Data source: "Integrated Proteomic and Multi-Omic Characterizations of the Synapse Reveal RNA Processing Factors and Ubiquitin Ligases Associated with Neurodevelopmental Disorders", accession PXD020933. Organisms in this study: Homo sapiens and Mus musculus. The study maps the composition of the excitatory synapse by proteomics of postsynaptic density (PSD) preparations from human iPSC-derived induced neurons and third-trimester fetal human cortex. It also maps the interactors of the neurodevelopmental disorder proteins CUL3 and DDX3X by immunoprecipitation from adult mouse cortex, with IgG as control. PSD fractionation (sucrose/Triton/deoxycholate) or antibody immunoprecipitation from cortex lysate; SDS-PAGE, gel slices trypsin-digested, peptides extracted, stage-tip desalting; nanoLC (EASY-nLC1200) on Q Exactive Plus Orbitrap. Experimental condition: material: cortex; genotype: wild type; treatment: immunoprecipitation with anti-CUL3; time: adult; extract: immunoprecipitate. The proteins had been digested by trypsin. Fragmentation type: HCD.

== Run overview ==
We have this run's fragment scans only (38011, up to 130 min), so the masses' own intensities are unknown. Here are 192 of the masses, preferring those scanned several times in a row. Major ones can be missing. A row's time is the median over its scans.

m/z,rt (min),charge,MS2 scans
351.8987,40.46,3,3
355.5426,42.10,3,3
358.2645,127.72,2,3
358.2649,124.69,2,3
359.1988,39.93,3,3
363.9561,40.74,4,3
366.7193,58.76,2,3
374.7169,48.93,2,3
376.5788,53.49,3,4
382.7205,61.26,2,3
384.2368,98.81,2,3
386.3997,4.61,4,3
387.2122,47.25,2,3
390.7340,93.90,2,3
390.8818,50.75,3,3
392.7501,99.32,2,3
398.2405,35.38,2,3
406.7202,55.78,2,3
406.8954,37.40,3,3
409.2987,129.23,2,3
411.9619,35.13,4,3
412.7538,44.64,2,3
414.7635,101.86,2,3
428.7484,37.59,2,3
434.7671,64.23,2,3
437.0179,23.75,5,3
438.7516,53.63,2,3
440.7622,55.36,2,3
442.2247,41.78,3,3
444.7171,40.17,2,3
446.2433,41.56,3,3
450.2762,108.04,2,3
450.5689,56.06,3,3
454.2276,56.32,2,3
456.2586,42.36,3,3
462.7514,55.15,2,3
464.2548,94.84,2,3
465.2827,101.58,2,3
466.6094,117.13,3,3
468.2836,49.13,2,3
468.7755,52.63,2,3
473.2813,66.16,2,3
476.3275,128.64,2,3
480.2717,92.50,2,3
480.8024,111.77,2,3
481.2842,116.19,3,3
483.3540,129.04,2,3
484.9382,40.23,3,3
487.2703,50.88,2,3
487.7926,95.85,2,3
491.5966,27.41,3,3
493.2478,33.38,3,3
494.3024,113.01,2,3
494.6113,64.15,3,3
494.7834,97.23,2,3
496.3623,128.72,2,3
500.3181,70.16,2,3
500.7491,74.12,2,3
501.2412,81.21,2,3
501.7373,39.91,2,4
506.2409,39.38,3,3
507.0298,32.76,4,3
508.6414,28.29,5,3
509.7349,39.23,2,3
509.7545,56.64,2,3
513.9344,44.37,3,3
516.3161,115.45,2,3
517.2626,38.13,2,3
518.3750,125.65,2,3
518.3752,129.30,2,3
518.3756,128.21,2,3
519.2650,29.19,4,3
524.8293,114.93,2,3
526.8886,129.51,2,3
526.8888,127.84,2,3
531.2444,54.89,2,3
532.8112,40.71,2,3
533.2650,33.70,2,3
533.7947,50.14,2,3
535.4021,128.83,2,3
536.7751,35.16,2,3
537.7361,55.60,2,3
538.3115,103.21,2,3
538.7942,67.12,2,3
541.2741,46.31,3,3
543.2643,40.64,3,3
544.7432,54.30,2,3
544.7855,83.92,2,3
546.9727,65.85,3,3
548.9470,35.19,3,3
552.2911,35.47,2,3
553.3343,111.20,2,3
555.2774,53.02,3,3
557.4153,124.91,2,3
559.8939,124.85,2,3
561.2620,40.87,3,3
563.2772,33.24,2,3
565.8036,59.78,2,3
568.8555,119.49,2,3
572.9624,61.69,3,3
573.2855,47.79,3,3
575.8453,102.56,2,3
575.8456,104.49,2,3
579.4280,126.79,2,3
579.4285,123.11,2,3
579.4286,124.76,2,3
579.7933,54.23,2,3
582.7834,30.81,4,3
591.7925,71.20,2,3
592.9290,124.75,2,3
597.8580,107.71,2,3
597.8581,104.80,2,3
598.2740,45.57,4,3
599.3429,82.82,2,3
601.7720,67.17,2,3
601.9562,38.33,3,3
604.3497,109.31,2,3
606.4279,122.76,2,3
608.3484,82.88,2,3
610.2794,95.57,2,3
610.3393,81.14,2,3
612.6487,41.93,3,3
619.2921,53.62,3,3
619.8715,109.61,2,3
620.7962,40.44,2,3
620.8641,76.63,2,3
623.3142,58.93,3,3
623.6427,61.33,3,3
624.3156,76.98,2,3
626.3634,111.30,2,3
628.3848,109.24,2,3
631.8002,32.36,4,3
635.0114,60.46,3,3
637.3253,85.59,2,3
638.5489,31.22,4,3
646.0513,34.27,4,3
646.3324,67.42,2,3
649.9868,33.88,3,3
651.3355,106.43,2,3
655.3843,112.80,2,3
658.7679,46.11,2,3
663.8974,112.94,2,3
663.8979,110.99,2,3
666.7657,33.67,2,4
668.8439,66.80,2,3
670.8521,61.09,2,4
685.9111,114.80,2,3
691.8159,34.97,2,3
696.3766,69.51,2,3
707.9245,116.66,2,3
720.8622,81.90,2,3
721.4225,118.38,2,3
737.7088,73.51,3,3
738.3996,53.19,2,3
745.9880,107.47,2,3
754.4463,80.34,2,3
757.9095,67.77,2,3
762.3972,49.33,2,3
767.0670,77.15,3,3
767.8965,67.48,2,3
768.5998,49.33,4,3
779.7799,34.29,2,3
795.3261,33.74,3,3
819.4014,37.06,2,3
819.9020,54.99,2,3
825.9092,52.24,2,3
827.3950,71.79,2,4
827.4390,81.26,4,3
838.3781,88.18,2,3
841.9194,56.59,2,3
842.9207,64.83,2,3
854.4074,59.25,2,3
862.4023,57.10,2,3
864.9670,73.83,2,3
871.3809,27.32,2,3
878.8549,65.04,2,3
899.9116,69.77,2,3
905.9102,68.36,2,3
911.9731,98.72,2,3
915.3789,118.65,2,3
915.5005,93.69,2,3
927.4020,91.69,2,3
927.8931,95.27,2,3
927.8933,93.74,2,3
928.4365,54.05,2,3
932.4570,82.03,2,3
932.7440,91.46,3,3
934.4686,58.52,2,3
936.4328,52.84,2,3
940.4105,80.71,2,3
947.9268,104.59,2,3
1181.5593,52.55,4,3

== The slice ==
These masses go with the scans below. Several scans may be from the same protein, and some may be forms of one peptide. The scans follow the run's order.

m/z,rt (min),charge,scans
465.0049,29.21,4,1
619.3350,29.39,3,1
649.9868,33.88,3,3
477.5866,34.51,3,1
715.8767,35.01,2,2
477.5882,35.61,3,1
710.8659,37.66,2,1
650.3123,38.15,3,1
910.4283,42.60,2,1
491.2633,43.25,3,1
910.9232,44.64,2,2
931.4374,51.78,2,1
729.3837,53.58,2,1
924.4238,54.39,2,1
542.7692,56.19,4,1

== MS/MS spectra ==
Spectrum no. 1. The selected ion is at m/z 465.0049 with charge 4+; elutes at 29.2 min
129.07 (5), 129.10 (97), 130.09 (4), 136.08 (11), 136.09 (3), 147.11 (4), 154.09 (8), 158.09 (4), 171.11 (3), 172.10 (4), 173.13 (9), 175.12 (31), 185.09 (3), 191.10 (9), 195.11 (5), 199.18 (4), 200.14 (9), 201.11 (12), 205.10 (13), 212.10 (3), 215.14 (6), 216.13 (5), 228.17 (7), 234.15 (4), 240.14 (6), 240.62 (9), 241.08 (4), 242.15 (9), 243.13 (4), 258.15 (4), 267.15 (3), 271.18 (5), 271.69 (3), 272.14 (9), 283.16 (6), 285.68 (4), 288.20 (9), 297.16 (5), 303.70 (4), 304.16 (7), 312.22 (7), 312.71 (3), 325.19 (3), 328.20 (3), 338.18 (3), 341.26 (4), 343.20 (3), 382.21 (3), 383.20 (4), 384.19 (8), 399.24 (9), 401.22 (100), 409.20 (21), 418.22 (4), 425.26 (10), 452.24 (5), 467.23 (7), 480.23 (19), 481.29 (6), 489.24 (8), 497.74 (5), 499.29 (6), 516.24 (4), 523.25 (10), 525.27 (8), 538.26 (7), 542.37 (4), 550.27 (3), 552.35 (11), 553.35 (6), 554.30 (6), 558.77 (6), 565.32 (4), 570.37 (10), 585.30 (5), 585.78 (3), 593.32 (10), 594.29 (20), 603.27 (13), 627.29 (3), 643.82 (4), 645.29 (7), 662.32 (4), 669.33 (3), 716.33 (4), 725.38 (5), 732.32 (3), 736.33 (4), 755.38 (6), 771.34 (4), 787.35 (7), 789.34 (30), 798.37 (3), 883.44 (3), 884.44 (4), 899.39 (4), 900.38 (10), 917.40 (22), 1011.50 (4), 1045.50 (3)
Peak identities:
  158.09 y1-NH3
  175.12 y1
  201.11 y3++
  228.17 b2
  242.15 VAA internal
  271.18 AAK internal
  285.68 b5++
  304.16 y2
  325.19 IQT-H2O internal
  328.20 AKQ internal
  341.26 b3
  343.20 IQT internal
  383.20 y3-H2O
  384.19 y3-NH3
  399.24 AAKQ internal
  401.22 y3
  516.24 y4
  523.25 y9++
  542.37 a5
  550.27 y10-NH3++
  552.35 b5-H2O
  558.77 y10++
  570.37 b5
  585.78 y11-NH3++
  594.29 y11++
  603.27 y5
  643.82 y12++
  732.32 y6
  771.34 y7-H2O
  789.34 y7
  899.39 y8-H2O
  900.38 y8-NH3
  917.40 y8
  1045.50 y9
Proposed peptide: VKIQTVAAKQGESDPER isolated at M+1 0.99

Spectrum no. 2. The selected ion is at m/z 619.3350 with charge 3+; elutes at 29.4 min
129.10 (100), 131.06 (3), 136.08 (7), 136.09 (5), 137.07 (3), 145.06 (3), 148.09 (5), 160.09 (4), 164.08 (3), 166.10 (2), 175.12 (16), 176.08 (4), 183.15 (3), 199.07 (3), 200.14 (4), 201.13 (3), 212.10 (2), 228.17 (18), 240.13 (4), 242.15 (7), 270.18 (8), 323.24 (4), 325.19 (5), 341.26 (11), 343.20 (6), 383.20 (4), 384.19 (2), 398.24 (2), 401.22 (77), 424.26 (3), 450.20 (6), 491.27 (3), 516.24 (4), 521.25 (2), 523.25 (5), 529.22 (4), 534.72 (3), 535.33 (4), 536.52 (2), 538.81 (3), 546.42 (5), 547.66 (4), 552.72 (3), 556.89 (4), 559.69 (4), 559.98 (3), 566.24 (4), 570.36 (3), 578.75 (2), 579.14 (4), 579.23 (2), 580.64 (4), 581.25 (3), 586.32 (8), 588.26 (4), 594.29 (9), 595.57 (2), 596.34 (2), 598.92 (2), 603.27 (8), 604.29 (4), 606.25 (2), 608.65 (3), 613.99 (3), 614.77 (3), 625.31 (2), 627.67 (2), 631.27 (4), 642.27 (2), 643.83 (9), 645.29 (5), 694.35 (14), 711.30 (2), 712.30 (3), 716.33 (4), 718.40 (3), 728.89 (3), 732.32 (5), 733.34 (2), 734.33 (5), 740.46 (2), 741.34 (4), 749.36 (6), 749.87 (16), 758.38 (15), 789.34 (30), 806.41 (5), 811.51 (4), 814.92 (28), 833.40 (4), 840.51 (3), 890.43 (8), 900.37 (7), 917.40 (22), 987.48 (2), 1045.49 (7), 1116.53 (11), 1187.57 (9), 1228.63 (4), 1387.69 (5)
Peak identities:
  175.12 y1
  200.14 AK internal
  201.13 TV internal
  228.17 b2
  242.15 IQ internal
  323.24 b3-H2O
  325.19 IQT-H2O internal
  341.26 b3
  343.20 IQT internal
  384.19 y3-NH3
  401.22 y3
  450.20 y8-H2O++
  516.24 y4
  523.25 y9++
  570.36 b5
  594.29 y11++
  603.27 y5
  643.83 y12++
  694.35 y13++
  732.32 y6
  740.46 b7
  749.36 y14-H2O++
  749.87 y14-NH3++
  758.38 y14++
  789.34 y7
  806.41 y15-NH3++
  811.51 b8
  814.92 y15++
  900.37 y8-NH3
  917.40 y8
  1045.49 y9
  1116.53 y10
  1187.57 y11
  1387.69 y13
Proposed peptide: VKIQTVAAKQGESDPER 0.99

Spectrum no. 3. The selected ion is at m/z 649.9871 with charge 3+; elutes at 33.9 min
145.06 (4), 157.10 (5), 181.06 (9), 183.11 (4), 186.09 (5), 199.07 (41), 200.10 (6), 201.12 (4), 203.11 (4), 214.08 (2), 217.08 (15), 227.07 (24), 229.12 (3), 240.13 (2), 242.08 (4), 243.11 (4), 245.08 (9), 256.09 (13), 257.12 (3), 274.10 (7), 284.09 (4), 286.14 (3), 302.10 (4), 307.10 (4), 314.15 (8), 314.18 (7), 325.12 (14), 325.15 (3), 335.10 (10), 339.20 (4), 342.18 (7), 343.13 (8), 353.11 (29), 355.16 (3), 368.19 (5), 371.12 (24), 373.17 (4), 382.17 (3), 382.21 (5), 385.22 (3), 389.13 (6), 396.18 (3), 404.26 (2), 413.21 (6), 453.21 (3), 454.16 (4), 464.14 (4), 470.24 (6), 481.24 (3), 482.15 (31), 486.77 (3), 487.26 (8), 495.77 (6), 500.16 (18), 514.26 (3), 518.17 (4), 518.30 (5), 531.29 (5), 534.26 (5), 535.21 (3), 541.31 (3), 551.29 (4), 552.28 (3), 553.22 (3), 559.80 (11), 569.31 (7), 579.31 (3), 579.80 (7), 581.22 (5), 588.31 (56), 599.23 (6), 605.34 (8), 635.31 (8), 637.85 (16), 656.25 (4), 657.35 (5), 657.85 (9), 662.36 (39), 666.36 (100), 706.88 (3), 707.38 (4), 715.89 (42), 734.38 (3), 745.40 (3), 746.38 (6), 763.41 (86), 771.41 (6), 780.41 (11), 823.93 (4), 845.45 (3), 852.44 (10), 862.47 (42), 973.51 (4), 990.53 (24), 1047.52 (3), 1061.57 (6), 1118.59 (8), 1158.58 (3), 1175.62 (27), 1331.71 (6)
Peak identities:
  145.06 GS internal
  157.10 VG internal
  183.11 VT-H2O internal
  186.09 GGA internal
  200.10 AQ internal
  201.12 VT internal
  217.08 a2
  227.07 b2-H2O
  229.12 EV internal
  245.08 b2
  257.12 GAQ internal
  274.10 a3
  284.09 b3-H2O
  286.14 EVG internal
  302.10 b3
  314.15 GGAQ internal
  371.12 b4-H2O
  373.17 GSEV internal
  382.21 y7++
  389.13 b4
  404.26 y3
  486.77 y9-H2O++
  487.26 y9-NH3++
  495.77 y9++
  500.16 b5-H2O
  518.17 b5
  518.30 y4
  531.29 y10++
  559.80 y11++
  579.31 y12-H2O++
  579.80 y12-NH3++
  588.31 y12++
  599.23 b6-H2O
  605.34 y5
  637.85 y13++
  656.25 b7-H2O
  657.35 y14-H2O++
  657.85 y14-NH3++
  662.36 y6
  666.36 y14++
  706.88 y15-H2O++
  707.38 y15-NH3++
  715.89 y15++
  745.40 y7-H2O
  746.38 y7-NH3
  763.41 y7
  771.41 y16-H2O++
  780.41 y16++
  823.93 y17++
  845.45 y8-NH3
  852.44 y18++
  862.47 y8
  973.51 y9-NH3
  990.53 y9
  1061.57 y10
  1118.59 y11
  1158.58 y12-NH3
  1175.62 y12
  1331.71 y14
Proposed peptide: EDGSEVGVGGAQVTGSNTRK 0.99

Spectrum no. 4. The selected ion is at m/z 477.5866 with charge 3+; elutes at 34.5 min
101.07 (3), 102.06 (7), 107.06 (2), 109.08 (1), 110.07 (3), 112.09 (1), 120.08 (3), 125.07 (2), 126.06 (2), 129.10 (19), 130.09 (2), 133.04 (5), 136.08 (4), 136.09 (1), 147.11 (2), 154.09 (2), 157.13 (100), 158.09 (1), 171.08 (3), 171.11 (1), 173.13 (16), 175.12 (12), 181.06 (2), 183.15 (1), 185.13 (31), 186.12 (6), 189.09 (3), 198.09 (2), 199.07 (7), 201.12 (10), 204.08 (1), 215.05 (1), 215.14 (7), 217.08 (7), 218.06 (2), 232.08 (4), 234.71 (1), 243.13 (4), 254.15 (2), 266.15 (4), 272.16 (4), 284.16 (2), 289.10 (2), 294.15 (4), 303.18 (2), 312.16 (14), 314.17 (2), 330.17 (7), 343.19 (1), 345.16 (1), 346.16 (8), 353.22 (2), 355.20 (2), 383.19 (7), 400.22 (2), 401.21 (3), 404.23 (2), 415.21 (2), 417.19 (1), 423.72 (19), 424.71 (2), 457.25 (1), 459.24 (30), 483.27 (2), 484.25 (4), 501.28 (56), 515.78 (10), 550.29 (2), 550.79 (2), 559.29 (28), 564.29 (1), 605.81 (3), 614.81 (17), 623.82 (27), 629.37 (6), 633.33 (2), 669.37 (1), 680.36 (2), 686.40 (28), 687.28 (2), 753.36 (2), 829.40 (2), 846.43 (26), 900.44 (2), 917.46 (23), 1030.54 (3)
Peak identities:
  101.07 Imm-Q
  112.09 Imm-R-NH3
  133.04 Imm-C(cam)
  157.13 a2
  158.09 y1-NH3
  173.13 SL-CO internal
  175.12 y1
  185.13 b2
  186.12 GK internal
  189.09 Q[+0.9840]S-CO internal
  199.07 Q[+0.9840]S-H2O internal
  201.12 SL internal
  204.08 AC[+57.0215]-CO internal
  215.14 LQ[+0.9840]-CO internal
  217.08 Q[+0.9840]S internal
  218.06 C[+57.0215]G internal
  232.08 AC[+57.0215] internal
  243.13 LQ[+0.9840] internal
  254.15 SLA-H2O internal
  272.16 SLA internal
  289.10 AC[+57.0215]G internal
  303.18 y2
  312.16 LQ[+0.9840]S-H2O internal
  314.17 b3
  330.17 LQ[+0.9840]S internal
  345.16 LAC[+57.0215] internal
  346.16 C[+57.0215]GK internal
  383.19 b4-H2O
  401.21 b4
  417.19 AC[+57.0215]GK internal
  423.72 y7++
  459.24 y8++
  483.27 y4-H2O
  484.25 y4-NH3
  501.28 y4
  515.78 y9++
  550.29 y10-H2O++
  550.79 y10-H2O++ isotope
  559.29 y10++
  614.81 y11-H2O++
  623.82 y11++
  629.37 y5
  669.37 y6-NH3
  680.36 y12++
  686.40 y6
  829.40 y7-NH3
  846.43 y7
  900.44 y8-NH3
  917.46 y8
  1030.54 y9
Proposed peptide: ALQ[+0.9840]SLAC[+57.0215]GKPTQR 0.99

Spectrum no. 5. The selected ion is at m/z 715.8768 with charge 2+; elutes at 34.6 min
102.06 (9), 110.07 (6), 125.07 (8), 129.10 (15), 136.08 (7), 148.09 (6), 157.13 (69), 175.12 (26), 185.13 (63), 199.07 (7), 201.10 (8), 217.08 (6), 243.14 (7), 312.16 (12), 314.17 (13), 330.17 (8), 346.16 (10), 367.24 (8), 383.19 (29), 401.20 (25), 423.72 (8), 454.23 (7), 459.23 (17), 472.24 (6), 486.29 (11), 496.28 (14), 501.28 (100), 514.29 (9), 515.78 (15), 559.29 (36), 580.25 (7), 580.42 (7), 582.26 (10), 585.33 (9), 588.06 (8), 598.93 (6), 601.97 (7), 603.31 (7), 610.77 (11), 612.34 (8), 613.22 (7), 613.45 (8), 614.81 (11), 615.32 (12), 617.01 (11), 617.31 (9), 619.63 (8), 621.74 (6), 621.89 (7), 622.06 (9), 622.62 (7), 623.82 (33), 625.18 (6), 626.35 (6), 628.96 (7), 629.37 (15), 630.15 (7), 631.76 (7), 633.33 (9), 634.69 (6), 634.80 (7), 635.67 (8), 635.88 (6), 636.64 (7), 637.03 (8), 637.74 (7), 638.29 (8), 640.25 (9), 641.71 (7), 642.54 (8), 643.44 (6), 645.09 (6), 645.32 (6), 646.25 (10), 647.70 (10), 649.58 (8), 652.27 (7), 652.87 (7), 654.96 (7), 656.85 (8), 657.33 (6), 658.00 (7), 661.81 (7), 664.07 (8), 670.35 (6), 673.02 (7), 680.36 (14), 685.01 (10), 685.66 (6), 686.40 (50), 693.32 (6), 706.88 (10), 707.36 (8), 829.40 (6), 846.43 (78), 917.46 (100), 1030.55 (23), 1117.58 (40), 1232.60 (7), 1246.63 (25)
The same neutral mass as scan 4, in a different charge state and at about the same time. Recurring here: scan 4's y7++, y8, y8++, y9, y9++, y10++, y11++ and y12++.
Peak identities:
  157.13 a2
  175.12 y1
  185.13 b2
  199.07 Q[+0.9840]S-H2O internal
  217.08 Q[+0.9840]S internal
  243.14 LQ[+0.9840] internal
  312.16 LQ[+0.9840]S-H2O internal
  314.17 b3
  330.17 LQ[+0.9840]S internal
  346.16 C[+57.0215]GK internal
  383.19 b4-H2O
  401.20 b4
  423.72 y7++
  459.23 y8++
  486.29 a5
  496.28 b5-H2O
  501.28 y4
  514.29 b5
  515.78 y9++
  559.29 y10++
  612.34 y5-NH3
  614.81 y11-H2O++
  623.82 y11++
  629.37 y5
  680.36 y12++
  686.40 y6
  706.88 prec-H2O++
  707.36 prec-NH3++
  829.40 y7-NH3
  846.43 y7
  917.46 y8
  1030.55 y9
  1117.58 y10
  1246.63 y11
Proposed peptide: ALQ[+0.9840]SLAC[+57.0215]GKPTQR 0.99

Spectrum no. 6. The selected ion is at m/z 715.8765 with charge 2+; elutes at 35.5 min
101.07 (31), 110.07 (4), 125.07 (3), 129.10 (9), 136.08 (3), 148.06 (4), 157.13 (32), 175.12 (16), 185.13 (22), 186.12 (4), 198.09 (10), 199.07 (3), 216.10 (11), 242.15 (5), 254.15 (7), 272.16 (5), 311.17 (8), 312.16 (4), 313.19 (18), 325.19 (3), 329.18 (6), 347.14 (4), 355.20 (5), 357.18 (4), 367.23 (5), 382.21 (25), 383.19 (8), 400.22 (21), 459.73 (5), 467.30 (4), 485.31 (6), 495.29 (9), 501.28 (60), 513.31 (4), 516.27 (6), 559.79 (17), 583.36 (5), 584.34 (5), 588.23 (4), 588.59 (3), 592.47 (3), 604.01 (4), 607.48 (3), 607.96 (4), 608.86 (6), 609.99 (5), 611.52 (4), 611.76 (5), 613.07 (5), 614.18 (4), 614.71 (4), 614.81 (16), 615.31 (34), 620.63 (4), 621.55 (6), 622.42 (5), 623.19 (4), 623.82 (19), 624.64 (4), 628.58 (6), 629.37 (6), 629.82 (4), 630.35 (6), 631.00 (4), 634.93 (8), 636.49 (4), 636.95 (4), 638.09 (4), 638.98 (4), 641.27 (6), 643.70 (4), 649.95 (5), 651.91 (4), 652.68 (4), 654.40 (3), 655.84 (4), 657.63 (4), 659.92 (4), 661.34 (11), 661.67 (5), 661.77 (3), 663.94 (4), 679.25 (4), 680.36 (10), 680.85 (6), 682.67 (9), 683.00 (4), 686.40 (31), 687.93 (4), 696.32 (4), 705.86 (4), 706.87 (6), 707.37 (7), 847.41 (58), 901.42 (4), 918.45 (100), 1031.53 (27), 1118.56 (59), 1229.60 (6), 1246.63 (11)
Peak identities: nothing assigned
Proposed peptide: unassigned

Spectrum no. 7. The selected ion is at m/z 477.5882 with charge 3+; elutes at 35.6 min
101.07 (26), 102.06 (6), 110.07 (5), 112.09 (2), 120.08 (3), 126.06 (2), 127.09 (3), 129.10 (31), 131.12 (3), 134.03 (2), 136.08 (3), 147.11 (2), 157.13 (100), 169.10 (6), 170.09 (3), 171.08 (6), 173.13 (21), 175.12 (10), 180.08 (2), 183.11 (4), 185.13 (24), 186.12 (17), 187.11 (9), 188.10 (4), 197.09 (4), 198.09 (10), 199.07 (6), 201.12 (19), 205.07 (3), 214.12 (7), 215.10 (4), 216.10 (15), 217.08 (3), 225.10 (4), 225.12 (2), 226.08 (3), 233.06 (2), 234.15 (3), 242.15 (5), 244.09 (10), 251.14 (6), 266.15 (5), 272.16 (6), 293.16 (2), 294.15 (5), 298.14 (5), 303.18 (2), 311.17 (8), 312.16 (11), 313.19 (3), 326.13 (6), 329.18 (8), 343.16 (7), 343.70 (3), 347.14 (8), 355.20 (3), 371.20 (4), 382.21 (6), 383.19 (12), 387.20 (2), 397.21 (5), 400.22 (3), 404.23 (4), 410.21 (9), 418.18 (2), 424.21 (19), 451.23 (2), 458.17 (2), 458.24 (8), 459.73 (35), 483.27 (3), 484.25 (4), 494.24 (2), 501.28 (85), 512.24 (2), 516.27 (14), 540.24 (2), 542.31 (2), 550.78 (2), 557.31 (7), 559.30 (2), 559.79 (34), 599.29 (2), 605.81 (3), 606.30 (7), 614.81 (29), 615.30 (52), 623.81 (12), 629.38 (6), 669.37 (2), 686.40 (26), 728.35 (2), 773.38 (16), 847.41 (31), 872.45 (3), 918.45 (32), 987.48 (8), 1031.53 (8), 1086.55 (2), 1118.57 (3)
Peak identities: nothing assigned
Proposed peptide: unassigned

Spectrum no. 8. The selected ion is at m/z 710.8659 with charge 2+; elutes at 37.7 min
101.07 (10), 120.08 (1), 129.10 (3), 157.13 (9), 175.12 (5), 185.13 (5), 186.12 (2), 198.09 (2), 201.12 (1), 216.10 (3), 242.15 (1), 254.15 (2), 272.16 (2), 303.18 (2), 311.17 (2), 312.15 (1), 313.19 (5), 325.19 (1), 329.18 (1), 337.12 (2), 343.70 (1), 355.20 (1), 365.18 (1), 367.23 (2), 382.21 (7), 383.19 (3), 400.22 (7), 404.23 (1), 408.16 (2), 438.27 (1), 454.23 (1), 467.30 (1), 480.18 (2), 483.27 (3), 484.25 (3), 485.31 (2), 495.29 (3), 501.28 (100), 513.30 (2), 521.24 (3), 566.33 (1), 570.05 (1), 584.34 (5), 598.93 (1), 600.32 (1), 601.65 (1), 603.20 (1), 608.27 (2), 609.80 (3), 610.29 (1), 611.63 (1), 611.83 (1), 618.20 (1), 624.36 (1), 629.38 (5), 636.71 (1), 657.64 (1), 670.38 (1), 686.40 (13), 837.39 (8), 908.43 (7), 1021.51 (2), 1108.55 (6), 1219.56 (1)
Compared with scan 4, the neutral mass is about 10.02 Da lighter. Shared peaks include that scan's b2, y1, y2, y4 and y6.
Peak identities:
  101.07 Imm-Q
  157.13 a2
  175.12 y1
  185.13 b2
  186.12 GK internal
  198.09 QS-H2O internal
  201.12 SL internal
  216.10 QS internal
  242.15 LQ internal
  254.15 SLA-H2O internal
  272.16 SLA internal
  303.18 y2
  311.17 LQS-H2O internal
  313.19 b3
  329.18 LQS internal
  337.12 C[+47.9847]GK internal
  343.70 y6++
  382.21 b4-H2O
  383.19 b4-NH3
  400.22 b4
  404.23 y3
  408.16 AC[+47.9847]GK internal
  483.27 y4-H2O
  484.25 y4-NH3
  485.31 a5
  495.29 b5-H2O
  501.28 y4
  513.30 b5
  566.33 b6-H2O
  584.34 b6
  609.80 y11-H2O++
  610.29 y11-NH3++
  686.40 y6
  837.39 y7
  908.43 y8
  1021.51 y9
  1108.55 y10
Proposed peptide: ALQSLAC[+47.9847]GKPTQR 0.90

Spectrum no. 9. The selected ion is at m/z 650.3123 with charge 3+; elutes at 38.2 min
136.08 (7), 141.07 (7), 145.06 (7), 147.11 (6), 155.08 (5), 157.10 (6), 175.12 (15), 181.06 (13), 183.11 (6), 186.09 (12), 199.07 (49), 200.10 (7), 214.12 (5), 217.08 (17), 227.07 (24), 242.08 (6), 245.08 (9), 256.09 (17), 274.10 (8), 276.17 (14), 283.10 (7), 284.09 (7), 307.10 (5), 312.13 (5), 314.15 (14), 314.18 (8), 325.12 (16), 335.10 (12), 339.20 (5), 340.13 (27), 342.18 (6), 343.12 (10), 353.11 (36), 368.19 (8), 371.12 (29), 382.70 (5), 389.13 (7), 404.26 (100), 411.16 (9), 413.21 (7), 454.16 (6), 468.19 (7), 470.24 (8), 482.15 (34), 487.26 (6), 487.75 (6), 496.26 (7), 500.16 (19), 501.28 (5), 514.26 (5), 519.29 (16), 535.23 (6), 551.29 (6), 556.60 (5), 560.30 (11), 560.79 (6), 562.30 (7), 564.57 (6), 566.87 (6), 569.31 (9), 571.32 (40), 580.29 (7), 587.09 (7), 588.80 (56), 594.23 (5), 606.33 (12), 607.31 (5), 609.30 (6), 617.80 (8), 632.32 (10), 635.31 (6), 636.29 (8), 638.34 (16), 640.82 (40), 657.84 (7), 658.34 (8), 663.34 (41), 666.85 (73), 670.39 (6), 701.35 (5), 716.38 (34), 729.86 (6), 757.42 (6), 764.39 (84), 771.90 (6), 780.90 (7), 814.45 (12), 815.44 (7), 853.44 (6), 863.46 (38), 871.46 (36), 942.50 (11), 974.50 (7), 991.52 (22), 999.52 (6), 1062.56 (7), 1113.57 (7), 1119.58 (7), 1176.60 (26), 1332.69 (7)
Compared with scan 3, the neutral mass is about 0.98 Da heavier. Recurring here: scan 3's b2, b4 and y3. Moved by the same mass, divided by the ion's charge: scan 3's y4 to 519.29, y5 to 606.33, y6 to 663.34, y7 to 764.39, y7++ to 382.70.
Peak identities:
  145.06 GS internal
  147.11 y1
  157.10 VG internal
  186.09 GGA internal
  200.10 AQ internal
  214.12 GVG internal
  217.08 a2
  227.07 b2-H2O
  245.08 b2
  274.10 a3
  284.09 b3-H2O
  314.15 GGAQ internal
  371.12 b4-H2O
  382.70 y7++
  389.13 b4
  404.26 y3
  487.26 y9-H2O++
  487.75 y9-NH3++
  496.26 y9++
  500.16 b5-H2O
  501.28 y4-H2O
  519.29 y4
  551.29 y11-H2O++
  580.29 y12-NH3++
  588.80 y12++
  606.33 y5
  638.34 y13++
  657.84 y14-H2O++
  658.34 y14-NH3++
  663.34 y6
  666.85 y14++
  716.38 y15++
  764.39 y7
  771.90 y16-H2O++
  780.90 y16++
  863.46 y8
  974.50 y9-NH3
  991.52 y9
  1062.56 y10
  1119.58 y11
  1176.60 y12
  1332.69 y14
Proposed peptide: EDGSEVGVGGAQVTGSN[+0.9840]TRK 0.99

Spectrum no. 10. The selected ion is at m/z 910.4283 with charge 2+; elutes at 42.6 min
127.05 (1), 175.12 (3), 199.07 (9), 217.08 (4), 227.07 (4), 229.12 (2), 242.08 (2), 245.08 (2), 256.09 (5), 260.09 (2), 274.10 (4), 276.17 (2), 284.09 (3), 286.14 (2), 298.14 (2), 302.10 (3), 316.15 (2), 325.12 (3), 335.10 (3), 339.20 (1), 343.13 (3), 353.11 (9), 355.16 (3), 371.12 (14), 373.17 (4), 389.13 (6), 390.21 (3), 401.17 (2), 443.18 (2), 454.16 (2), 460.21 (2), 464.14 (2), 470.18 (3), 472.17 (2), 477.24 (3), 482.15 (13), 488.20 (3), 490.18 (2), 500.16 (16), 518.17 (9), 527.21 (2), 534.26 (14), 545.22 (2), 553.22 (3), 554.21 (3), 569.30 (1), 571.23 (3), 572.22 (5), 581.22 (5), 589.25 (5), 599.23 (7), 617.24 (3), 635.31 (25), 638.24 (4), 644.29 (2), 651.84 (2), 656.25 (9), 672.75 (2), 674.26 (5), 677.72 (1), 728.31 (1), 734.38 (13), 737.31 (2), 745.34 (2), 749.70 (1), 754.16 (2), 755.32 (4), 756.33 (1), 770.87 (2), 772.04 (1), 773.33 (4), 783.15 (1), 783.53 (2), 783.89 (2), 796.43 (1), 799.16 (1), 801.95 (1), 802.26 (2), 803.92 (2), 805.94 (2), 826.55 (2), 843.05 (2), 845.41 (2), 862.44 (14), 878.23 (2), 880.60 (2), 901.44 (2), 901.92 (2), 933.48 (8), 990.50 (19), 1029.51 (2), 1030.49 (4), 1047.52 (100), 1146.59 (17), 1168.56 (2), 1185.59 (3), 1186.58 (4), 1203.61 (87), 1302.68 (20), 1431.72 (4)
Compared with scan 3, this peptide measures about 128.10 Da lighter. Shared peaks include that scan's b2, b3, b4 and b5. Moved by the same mass: that scan's y3 to 276.17 (y2 here), y4 to 390.21 (y3 here), y5 to 477.24 (y4 here), y6 to 534.26 (y5 here), y7 to 635.31 (y6 here).
Peak identities:
  175.12 y1
  217.08 a2
  227.07 b2-H2O
  229.12 EV internal
  242.08 DGS-H2O internal
  245.08 b2
  260.09 DGS internal
  274.10 a3
  276.17 y2
  284.09 b3-H2O
  286.14 EVG internal
  298.14 SEV-H2O internal
  302.10 b3
  316.15 SEV internal
  371.12 b4-H2O
  373.17 GSEV internal
  389.13 b4
  390.21 y3
  477.24 y4
  490.18 a5
  500.16 b5-H2O
  518.17 b5
  534.26 y5
  589.25 a6
  599.23 b6-H2O
  617.24 b6
  635.31 y6
  651.84 y14++
  656.25 b7-H2O
  674.26 b7
  734.38 y7
  745.34 a8
  755.32 b8-H2O
  773.33 b8
  845.41 y8-NH3
  862.44 y8
  901.92 prec-NH3++
  933.48 y9
  990.50 y10
  1029.51 y11-H2O
  1030.49 y11-NH3
  1047.52 y11
  1146.59 y12
  1185.59 y13-H2O
  1186.58 y13-NH3
  1203.61 y13
  1302.68 y14
  1431.72 y15
Proposed peptide: EDGSEVGVGGAQVTGSNTR 0.99

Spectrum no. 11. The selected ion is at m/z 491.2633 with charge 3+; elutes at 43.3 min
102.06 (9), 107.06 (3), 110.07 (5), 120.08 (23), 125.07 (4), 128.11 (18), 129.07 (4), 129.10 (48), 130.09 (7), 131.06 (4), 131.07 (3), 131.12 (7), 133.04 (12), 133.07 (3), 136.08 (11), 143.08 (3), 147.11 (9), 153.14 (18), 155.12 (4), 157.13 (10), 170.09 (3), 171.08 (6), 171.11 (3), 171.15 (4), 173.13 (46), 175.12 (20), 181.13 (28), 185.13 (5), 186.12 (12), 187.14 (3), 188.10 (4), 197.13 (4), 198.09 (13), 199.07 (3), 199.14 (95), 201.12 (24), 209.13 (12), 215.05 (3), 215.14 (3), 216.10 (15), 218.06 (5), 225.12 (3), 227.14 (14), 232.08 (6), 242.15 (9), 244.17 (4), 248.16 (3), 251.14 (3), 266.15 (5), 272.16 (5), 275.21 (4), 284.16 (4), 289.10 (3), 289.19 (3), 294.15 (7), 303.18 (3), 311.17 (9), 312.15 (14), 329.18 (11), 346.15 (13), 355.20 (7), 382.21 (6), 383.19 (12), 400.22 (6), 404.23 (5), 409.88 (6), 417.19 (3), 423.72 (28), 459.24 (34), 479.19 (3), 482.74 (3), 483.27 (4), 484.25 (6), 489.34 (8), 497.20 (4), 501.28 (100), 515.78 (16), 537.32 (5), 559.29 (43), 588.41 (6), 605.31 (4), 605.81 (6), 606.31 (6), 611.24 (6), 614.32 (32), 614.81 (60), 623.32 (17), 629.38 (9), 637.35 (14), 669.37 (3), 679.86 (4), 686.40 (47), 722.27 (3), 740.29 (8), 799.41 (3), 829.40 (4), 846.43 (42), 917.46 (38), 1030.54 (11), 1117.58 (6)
Against scan 5, this peptide measures about 41.03 Da heavier. Shared peaks include scan 5's y7, y7++, y8, y8++, y9, y9++, y10 and y10++. Shifted by that mass: scan 5's b3 to 355.20.
Peak identities:
  133.04 Imm-C(cam)
  157.13 LA-CO internal
  173.13 SL-CO internal
  175.12 y1
  185.13 LA internal
  186.12 GK internal
  188.10 QS-CO internal
  198.09 QS-H2O internal
  199.14 a2
  201.12 SL internal
  209.13 b2-H2O
  216.10 QS internal
  218.06 C[+57.0215]G internal
  227.14 b2
  232.08 AC[+57.0215] internal
  242.15 LQ internal
  251.14 y4++
  272.16 SLA internal
  289.10 AC[+57.0215]G internal
  303.18 y2
  311.17 LQS-H2O internal
  329.18 LQS internal
  346.15 C[+57.0215]GK internal
  355.20 b3
  400.22 QSLA internal
  404.23 y3
  417.19 AC[+57.0215]GK internal
  423.72 y7++
  459.24 y8++
  483.27 y4-H2O
  484.25 y4-NH3
  501.28 y4
  515.78 y9++
  559.29 y10++
  614.32 y11-H2O++
  614.81 y11-NH3++
  623.32 y11++
  629.38 y5
  669.37 y6-NH3
  679.86 y12++
  686.40 y6
  829.40 y7-NH3
  846.43 y7
  917.46 y8
  1030.54 y9
  1117.58 y10
Proposed peptide: [+42.0106]-ALQSLAC[+57.0215]GKPTQR 0.80

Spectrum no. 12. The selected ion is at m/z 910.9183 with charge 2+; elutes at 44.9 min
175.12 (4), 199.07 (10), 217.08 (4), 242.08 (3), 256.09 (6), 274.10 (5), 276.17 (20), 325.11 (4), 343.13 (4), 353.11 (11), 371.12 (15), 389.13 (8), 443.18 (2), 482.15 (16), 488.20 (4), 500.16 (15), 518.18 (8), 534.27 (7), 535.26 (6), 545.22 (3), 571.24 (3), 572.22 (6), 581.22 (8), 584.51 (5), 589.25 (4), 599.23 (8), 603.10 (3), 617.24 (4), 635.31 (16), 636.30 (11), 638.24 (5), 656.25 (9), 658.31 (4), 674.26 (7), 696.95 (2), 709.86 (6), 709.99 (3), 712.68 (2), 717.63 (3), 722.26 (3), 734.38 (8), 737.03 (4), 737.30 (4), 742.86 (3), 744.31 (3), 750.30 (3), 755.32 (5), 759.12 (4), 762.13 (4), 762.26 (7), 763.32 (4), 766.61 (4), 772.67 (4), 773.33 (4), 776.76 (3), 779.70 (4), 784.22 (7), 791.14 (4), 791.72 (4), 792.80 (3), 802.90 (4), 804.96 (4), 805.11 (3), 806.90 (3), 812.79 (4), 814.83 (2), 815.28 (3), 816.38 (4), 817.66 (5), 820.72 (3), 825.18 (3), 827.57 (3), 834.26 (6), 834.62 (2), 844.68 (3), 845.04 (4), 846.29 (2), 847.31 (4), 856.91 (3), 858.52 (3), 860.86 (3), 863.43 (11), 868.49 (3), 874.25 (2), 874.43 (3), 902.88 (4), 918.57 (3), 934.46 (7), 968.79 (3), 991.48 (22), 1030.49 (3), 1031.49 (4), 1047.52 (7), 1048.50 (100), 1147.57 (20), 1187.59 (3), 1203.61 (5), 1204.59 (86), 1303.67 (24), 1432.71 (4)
Against scan 10, this peptide measures about 0.98 Da heavier. The peaks in common include that scan's b6, b7, b8, y1, y2, y5, y6 and y7. Moved by the same mass: scan 10's y8 to 863.43, y9 to 934.46, y10 to 991.48, y11 to 1048.50, y12 to 1147.57.
Peak identities:
  175.12 y1
  217.08 a2
  274.10 a3
  276.17 y2
  371.12 b4-H2O
  389.13 b4
  500.16 b5-H2O
  518.18 b5
  534.27 y5
  589.25 a6
  599.23 b6-H2O
  617.24 b6
  635.31 y6
  656.25 b7-H2O
  674.26 b7
  734.38 y7
  755.32 b8-H2O
  773.33 b8
  863.43 y8
  934.46 y9
  991.48 y10
  1030.49 y11-H2O
  1031.49 y11-NH3
  1048.50 y11
  1147.57 y12
  1204.59 y13
  1303.67 y14
  1432.71 y15
Proposed peptide: EDGSEVGVGGAQ[+0.9840]VTGSNTR 0.98

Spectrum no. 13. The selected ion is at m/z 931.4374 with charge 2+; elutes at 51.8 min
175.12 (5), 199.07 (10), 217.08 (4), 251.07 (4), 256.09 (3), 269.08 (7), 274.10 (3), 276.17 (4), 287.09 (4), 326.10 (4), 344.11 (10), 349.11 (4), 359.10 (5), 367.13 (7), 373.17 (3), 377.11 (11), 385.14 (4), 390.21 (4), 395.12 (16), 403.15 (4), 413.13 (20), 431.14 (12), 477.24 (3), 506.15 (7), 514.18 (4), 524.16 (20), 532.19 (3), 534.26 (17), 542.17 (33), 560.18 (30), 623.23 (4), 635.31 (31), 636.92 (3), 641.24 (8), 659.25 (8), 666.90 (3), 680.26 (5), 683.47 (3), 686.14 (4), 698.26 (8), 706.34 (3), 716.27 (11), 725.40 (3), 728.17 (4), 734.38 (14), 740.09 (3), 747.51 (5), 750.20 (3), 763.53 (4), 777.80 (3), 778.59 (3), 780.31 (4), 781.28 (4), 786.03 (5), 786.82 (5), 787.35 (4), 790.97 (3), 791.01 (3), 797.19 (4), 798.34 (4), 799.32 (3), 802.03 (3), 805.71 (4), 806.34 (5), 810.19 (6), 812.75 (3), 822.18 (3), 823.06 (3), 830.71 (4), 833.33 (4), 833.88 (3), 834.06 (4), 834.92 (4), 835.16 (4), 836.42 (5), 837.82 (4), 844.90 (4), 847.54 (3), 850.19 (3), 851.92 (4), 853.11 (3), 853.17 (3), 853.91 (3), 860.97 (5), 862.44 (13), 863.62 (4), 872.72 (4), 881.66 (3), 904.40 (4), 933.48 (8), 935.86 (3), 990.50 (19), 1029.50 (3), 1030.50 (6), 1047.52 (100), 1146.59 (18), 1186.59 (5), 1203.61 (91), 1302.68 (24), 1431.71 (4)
Relative to scan 10, this peptide measures about 42.02 Da heavier. Shared peaks include scan 10's y8, y9, y10, y11, y12, y13, y14 and y15. Shifted by that mass: scan 10's b2 to 287.09, b3 to 344.11, b4 to 431.14, b5 to 560.18, b6 to 659.25.
Peak identities:
  175.12 y1
  199.07 SE-H2O internal
  217.08 SE internal
  256.09 GSE-H2O internal
  269.08 b2-H2O
  274.10 GSE internal
  276.17 y2
  287.09 b2
  326.10 b3-H2O
  344.11 b3
  373.17 GSEV internal
  390.21 y3
  403.15 a4
  413.13 b4-H2O
  431.14 b4
  477.24 y4
  532.19 a5
  534.26 y5
  542.17 b5-H2O
  560.18 b5
  635.31 y6
  641.24 b6-H2O
  659.25 b6
  698.26 b7-H2O
  716.27 b7
  734.38 y7
  862.44 y8
  933.48 y9
  990.50 y10
  1029.50 y11-H2O
  1030.50 y11-NH3
  1047.52 y11
  1146.59 y12
  1186.59 y13-NH3
  1203.61 y13
  1302.68 y14
  1431.71 y15
Proposed peptide: [+42.0106]-EDGSEVGVGGAQVTGSNTR 0.80

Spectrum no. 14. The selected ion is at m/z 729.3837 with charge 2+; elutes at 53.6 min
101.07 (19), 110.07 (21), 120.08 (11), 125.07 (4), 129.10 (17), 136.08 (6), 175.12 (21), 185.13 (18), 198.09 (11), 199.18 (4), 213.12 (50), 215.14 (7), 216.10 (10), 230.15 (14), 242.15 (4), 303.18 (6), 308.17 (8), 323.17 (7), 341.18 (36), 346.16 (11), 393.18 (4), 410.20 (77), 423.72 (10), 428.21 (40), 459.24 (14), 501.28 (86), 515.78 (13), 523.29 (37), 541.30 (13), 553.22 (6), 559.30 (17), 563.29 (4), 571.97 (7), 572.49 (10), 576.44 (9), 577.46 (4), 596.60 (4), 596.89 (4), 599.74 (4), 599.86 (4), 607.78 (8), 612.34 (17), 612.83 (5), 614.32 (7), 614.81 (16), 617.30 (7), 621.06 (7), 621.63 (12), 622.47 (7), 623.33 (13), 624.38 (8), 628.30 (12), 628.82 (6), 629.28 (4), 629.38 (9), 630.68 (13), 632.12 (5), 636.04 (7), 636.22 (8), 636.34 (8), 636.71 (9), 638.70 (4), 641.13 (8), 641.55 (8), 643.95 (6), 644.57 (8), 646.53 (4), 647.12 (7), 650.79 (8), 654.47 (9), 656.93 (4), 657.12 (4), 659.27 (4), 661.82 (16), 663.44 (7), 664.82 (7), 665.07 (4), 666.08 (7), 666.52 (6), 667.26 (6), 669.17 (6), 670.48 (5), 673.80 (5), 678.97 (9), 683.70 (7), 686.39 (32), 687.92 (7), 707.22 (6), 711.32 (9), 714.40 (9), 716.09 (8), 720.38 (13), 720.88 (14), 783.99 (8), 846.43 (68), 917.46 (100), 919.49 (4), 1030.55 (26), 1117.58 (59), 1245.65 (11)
Compared with scan 5, this peptide measures about 27.01 Da heavier. Shared peaks include that scan's y7, y7++, y8, y8++, y9, y9++, y10 and y10++. Shifted by that mass: scan 5's b3 to 341.18, b4 to 428.21, b5 to 541.30.
Peak identities:
  101.07 Imm-Q
  175.12 y1
  185.13 a2
  198.09 QS-H2O internal
  213.12 b2
  216.10 QS internal
  242.15 LQ internal
  303.18 y2
  323.17 b3-H2O
  341.18 b3
  346.16 C[+57.0215]GK internal
  410.20 b4-H2O
  423.72 y7++
  428.21 b4
  459.24 y8++
  501.28 y4
  515.78 y9++
  523.29 b5-H2O
  541.30 b5
  559.30 y10++
  612.34 b6
  614.32 y11-H2O++
  614.81 y11-NH3++
  623.33 y11++
  629.38 y5
  686.39 y6
  720.38 prec-H2O++
  720.88 prec-NH3++
  846.43 y7
  917.46 y8
  1030.55 y9
  1117.58 y10
  1245.65 y11
Proposed peptide: [+27.9949]-ALQSLAC[+57.0215]GKPTQR 0.90

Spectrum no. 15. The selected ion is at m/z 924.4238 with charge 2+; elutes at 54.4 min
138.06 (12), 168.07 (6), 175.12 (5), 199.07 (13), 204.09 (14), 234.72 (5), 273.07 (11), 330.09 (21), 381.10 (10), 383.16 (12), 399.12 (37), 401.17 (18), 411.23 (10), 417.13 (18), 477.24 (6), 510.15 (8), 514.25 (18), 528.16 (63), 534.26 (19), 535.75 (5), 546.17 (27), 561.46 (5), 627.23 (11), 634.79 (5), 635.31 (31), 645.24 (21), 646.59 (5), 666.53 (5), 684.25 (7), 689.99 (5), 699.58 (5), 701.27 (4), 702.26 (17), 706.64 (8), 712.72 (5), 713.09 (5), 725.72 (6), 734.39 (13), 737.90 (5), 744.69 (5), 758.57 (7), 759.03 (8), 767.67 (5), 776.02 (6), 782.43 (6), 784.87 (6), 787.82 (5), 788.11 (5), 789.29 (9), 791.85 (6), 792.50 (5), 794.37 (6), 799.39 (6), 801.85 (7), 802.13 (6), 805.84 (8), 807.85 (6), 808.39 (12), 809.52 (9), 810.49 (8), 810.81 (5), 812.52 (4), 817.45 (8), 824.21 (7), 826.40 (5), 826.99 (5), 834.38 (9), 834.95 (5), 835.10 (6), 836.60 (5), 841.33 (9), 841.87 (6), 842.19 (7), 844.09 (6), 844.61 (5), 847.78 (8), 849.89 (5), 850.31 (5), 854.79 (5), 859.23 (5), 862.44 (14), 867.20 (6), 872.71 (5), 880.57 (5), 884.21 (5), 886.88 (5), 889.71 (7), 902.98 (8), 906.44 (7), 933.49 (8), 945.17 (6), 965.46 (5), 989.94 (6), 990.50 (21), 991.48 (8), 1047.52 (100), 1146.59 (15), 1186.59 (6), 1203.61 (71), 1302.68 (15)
Against scan 10, the neutral mass is about 27.99 Da heavier. Shared peaks include that scan's y6, y7, y8, y10, y11, y12, y13 and y14. Shifted by that mass: that scan's b2 to 273.07, b3 to 330.09, b4 to 417.13, b5 to 546.17, b6 to 645.24.
Peak identities:
  175.12 y1
  273.07 b2
  330.09 b3
  399.12 b4-H2O
  417.13 b4
  477.24 y4
  528.16 b5-H2O
  534.26 y5
  546.17 b5
  627.23 b6-H2O
  635.31 y6
  645.24 b6
  684.25 b7-H2O
  702.26 b7
  734.39 y7
  862.44 y8
  990.50 y10
  1047.52 y11
  1146.59 y12
  1186.59 y13-NH3
  1203.61 y13
  1302.68 y14
Proposed peptide: [+27.9949]-EDGSEVGVGGAQVTGSNTR 0.90

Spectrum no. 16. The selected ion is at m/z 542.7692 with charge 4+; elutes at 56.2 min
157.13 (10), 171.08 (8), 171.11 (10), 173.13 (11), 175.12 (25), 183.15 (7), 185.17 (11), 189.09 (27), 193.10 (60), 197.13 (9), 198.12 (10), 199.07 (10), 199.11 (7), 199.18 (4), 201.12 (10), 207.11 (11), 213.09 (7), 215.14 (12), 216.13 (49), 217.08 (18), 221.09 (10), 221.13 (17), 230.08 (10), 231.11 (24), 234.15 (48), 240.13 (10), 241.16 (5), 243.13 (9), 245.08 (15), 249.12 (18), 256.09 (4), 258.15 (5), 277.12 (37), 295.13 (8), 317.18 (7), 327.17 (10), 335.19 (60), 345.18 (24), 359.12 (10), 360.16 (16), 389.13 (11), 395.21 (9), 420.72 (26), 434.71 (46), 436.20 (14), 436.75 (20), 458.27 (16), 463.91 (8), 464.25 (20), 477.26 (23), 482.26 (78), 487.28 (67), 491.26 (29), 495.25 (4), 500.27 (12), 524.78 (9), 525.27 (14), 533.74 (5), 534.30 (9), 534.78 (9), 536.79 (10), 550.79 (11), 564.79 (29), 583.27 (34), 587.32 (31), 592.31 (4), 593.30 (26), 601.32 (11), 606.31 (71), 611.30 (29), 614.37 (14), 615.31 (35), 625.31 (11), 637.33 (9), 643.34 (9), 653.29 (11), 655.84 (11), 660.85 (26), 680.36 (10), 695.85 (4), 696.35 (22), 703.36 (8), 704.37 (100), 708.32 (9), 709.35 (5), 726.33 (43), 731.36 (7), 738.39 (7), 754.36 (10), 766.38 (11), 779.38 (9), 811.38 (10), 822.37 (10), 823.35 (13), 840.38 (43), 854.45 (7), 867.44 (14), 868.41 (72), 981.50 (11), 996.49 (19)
Peak identities:
  171.08 TS-H2O internal
  173.13 TV-CO internal
  189.09 TS internal
  198.12 b2-H2O
  199.07 ES-H2O internal
  199.11 b2-NH3
  201.12 TV internal
  215.14 EI-CO internal
  216.13 b2
  217.08 ES internal
  221.13 FT-CO internal
  230.08 ND internal
  231.11 FT-H2O internal
  234.15 y2
  240.13 KE-H2O internal
  243.13 EI internal
  245.08 DQ[+0.9840] internal
  249.12 FT internal
  258.15 KE internal
  277.12 Q[+0.9840]F internal
  317.18 a3
  327.17 b3-H2O
  335.19 y3
  345.18 b3
  359.12 NDQ[+0.9840] internal
  395.21 SGHI internal
  434.71 b8++
  458.27 b4
  464.25 y4-H2O
  482.26 y4
  491.26 b9++
  564.79 b10++
  606.31 b11-H2O++
  611.30 y5
  615.31 b11++
  655.84 b12-H2O++
  703.36 a7
  708.32 y6-H2O
  726.33 y6
  731.36 b7
  779.38 b14++
  822.37 y7-H2O
  823.35 y7-NH3
  840.38 y7
  981.50 b9
Proposed peptide: SKEIESGHIFTVNDQ[+0.9840]FTSK 0.99

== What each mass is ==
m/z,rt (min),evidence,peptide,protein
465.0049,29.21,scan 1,VKIQTVAAKQGESDPER isolated at M+1,Cul3
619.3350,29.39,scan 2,VKIQTVAAKQGESDPER,Cul3
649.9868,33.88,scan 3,EDGSEVGVGGAQVTGSNTRK,Cul3
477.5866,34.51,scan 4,ALQ[+0.9840]SLAC[+57.0215]GKPTQR,Cul3
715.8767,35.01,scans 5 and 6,ALQ[+0.9840]SLAC[+57.0215]GKPTQR,Cul3
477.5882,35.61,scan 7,not assigned,-
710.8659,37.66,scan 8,ALQSLAC[+47.9847]GKPTQR,Cul3
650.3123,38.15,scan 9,EDGSEVGVGGAQVTGSN[+0.9840]TRK,Cul3
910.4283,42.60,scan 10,EDGSEVGVGGAQVTGSNTR,Cul3
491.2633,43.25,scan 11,[+42.0106]-ALQSLAC[+57.0215]GKPTQR (uncertain),"Cul3, if the peptide is right"
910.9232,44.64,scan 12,EDGSEVGVGGAQ[+0.9840]VTGSNTR,Cul3
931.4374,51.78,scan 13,[+42.0106]-EDGSEVGVGGAQVTGSNTR (uncertain),"Cul3, if the peptide is right"
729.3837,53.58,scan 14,[+27.9949]-ALQSLAC[+57.0215]GKPTQR,Cul3
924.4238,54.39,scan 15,[+27.9949]-EDGSEVGVGGAQVTGSNTR,Cul3
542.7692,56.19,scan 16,SKEIESGHIFTVNDQ[+0.9840]FTSK,Cul3

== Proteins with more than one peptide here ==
- Scans 1, 2, 3, 4, 5, 8, 9, 10, 12, 14, 15 and 16: 5 peptides of Cullin-3 (Cul3, Q9JLV5). These scans cover residues 570-589, 630-642, 650-668 and 672-688 of its 768 residues. Scans 11 and 13 may belong here too.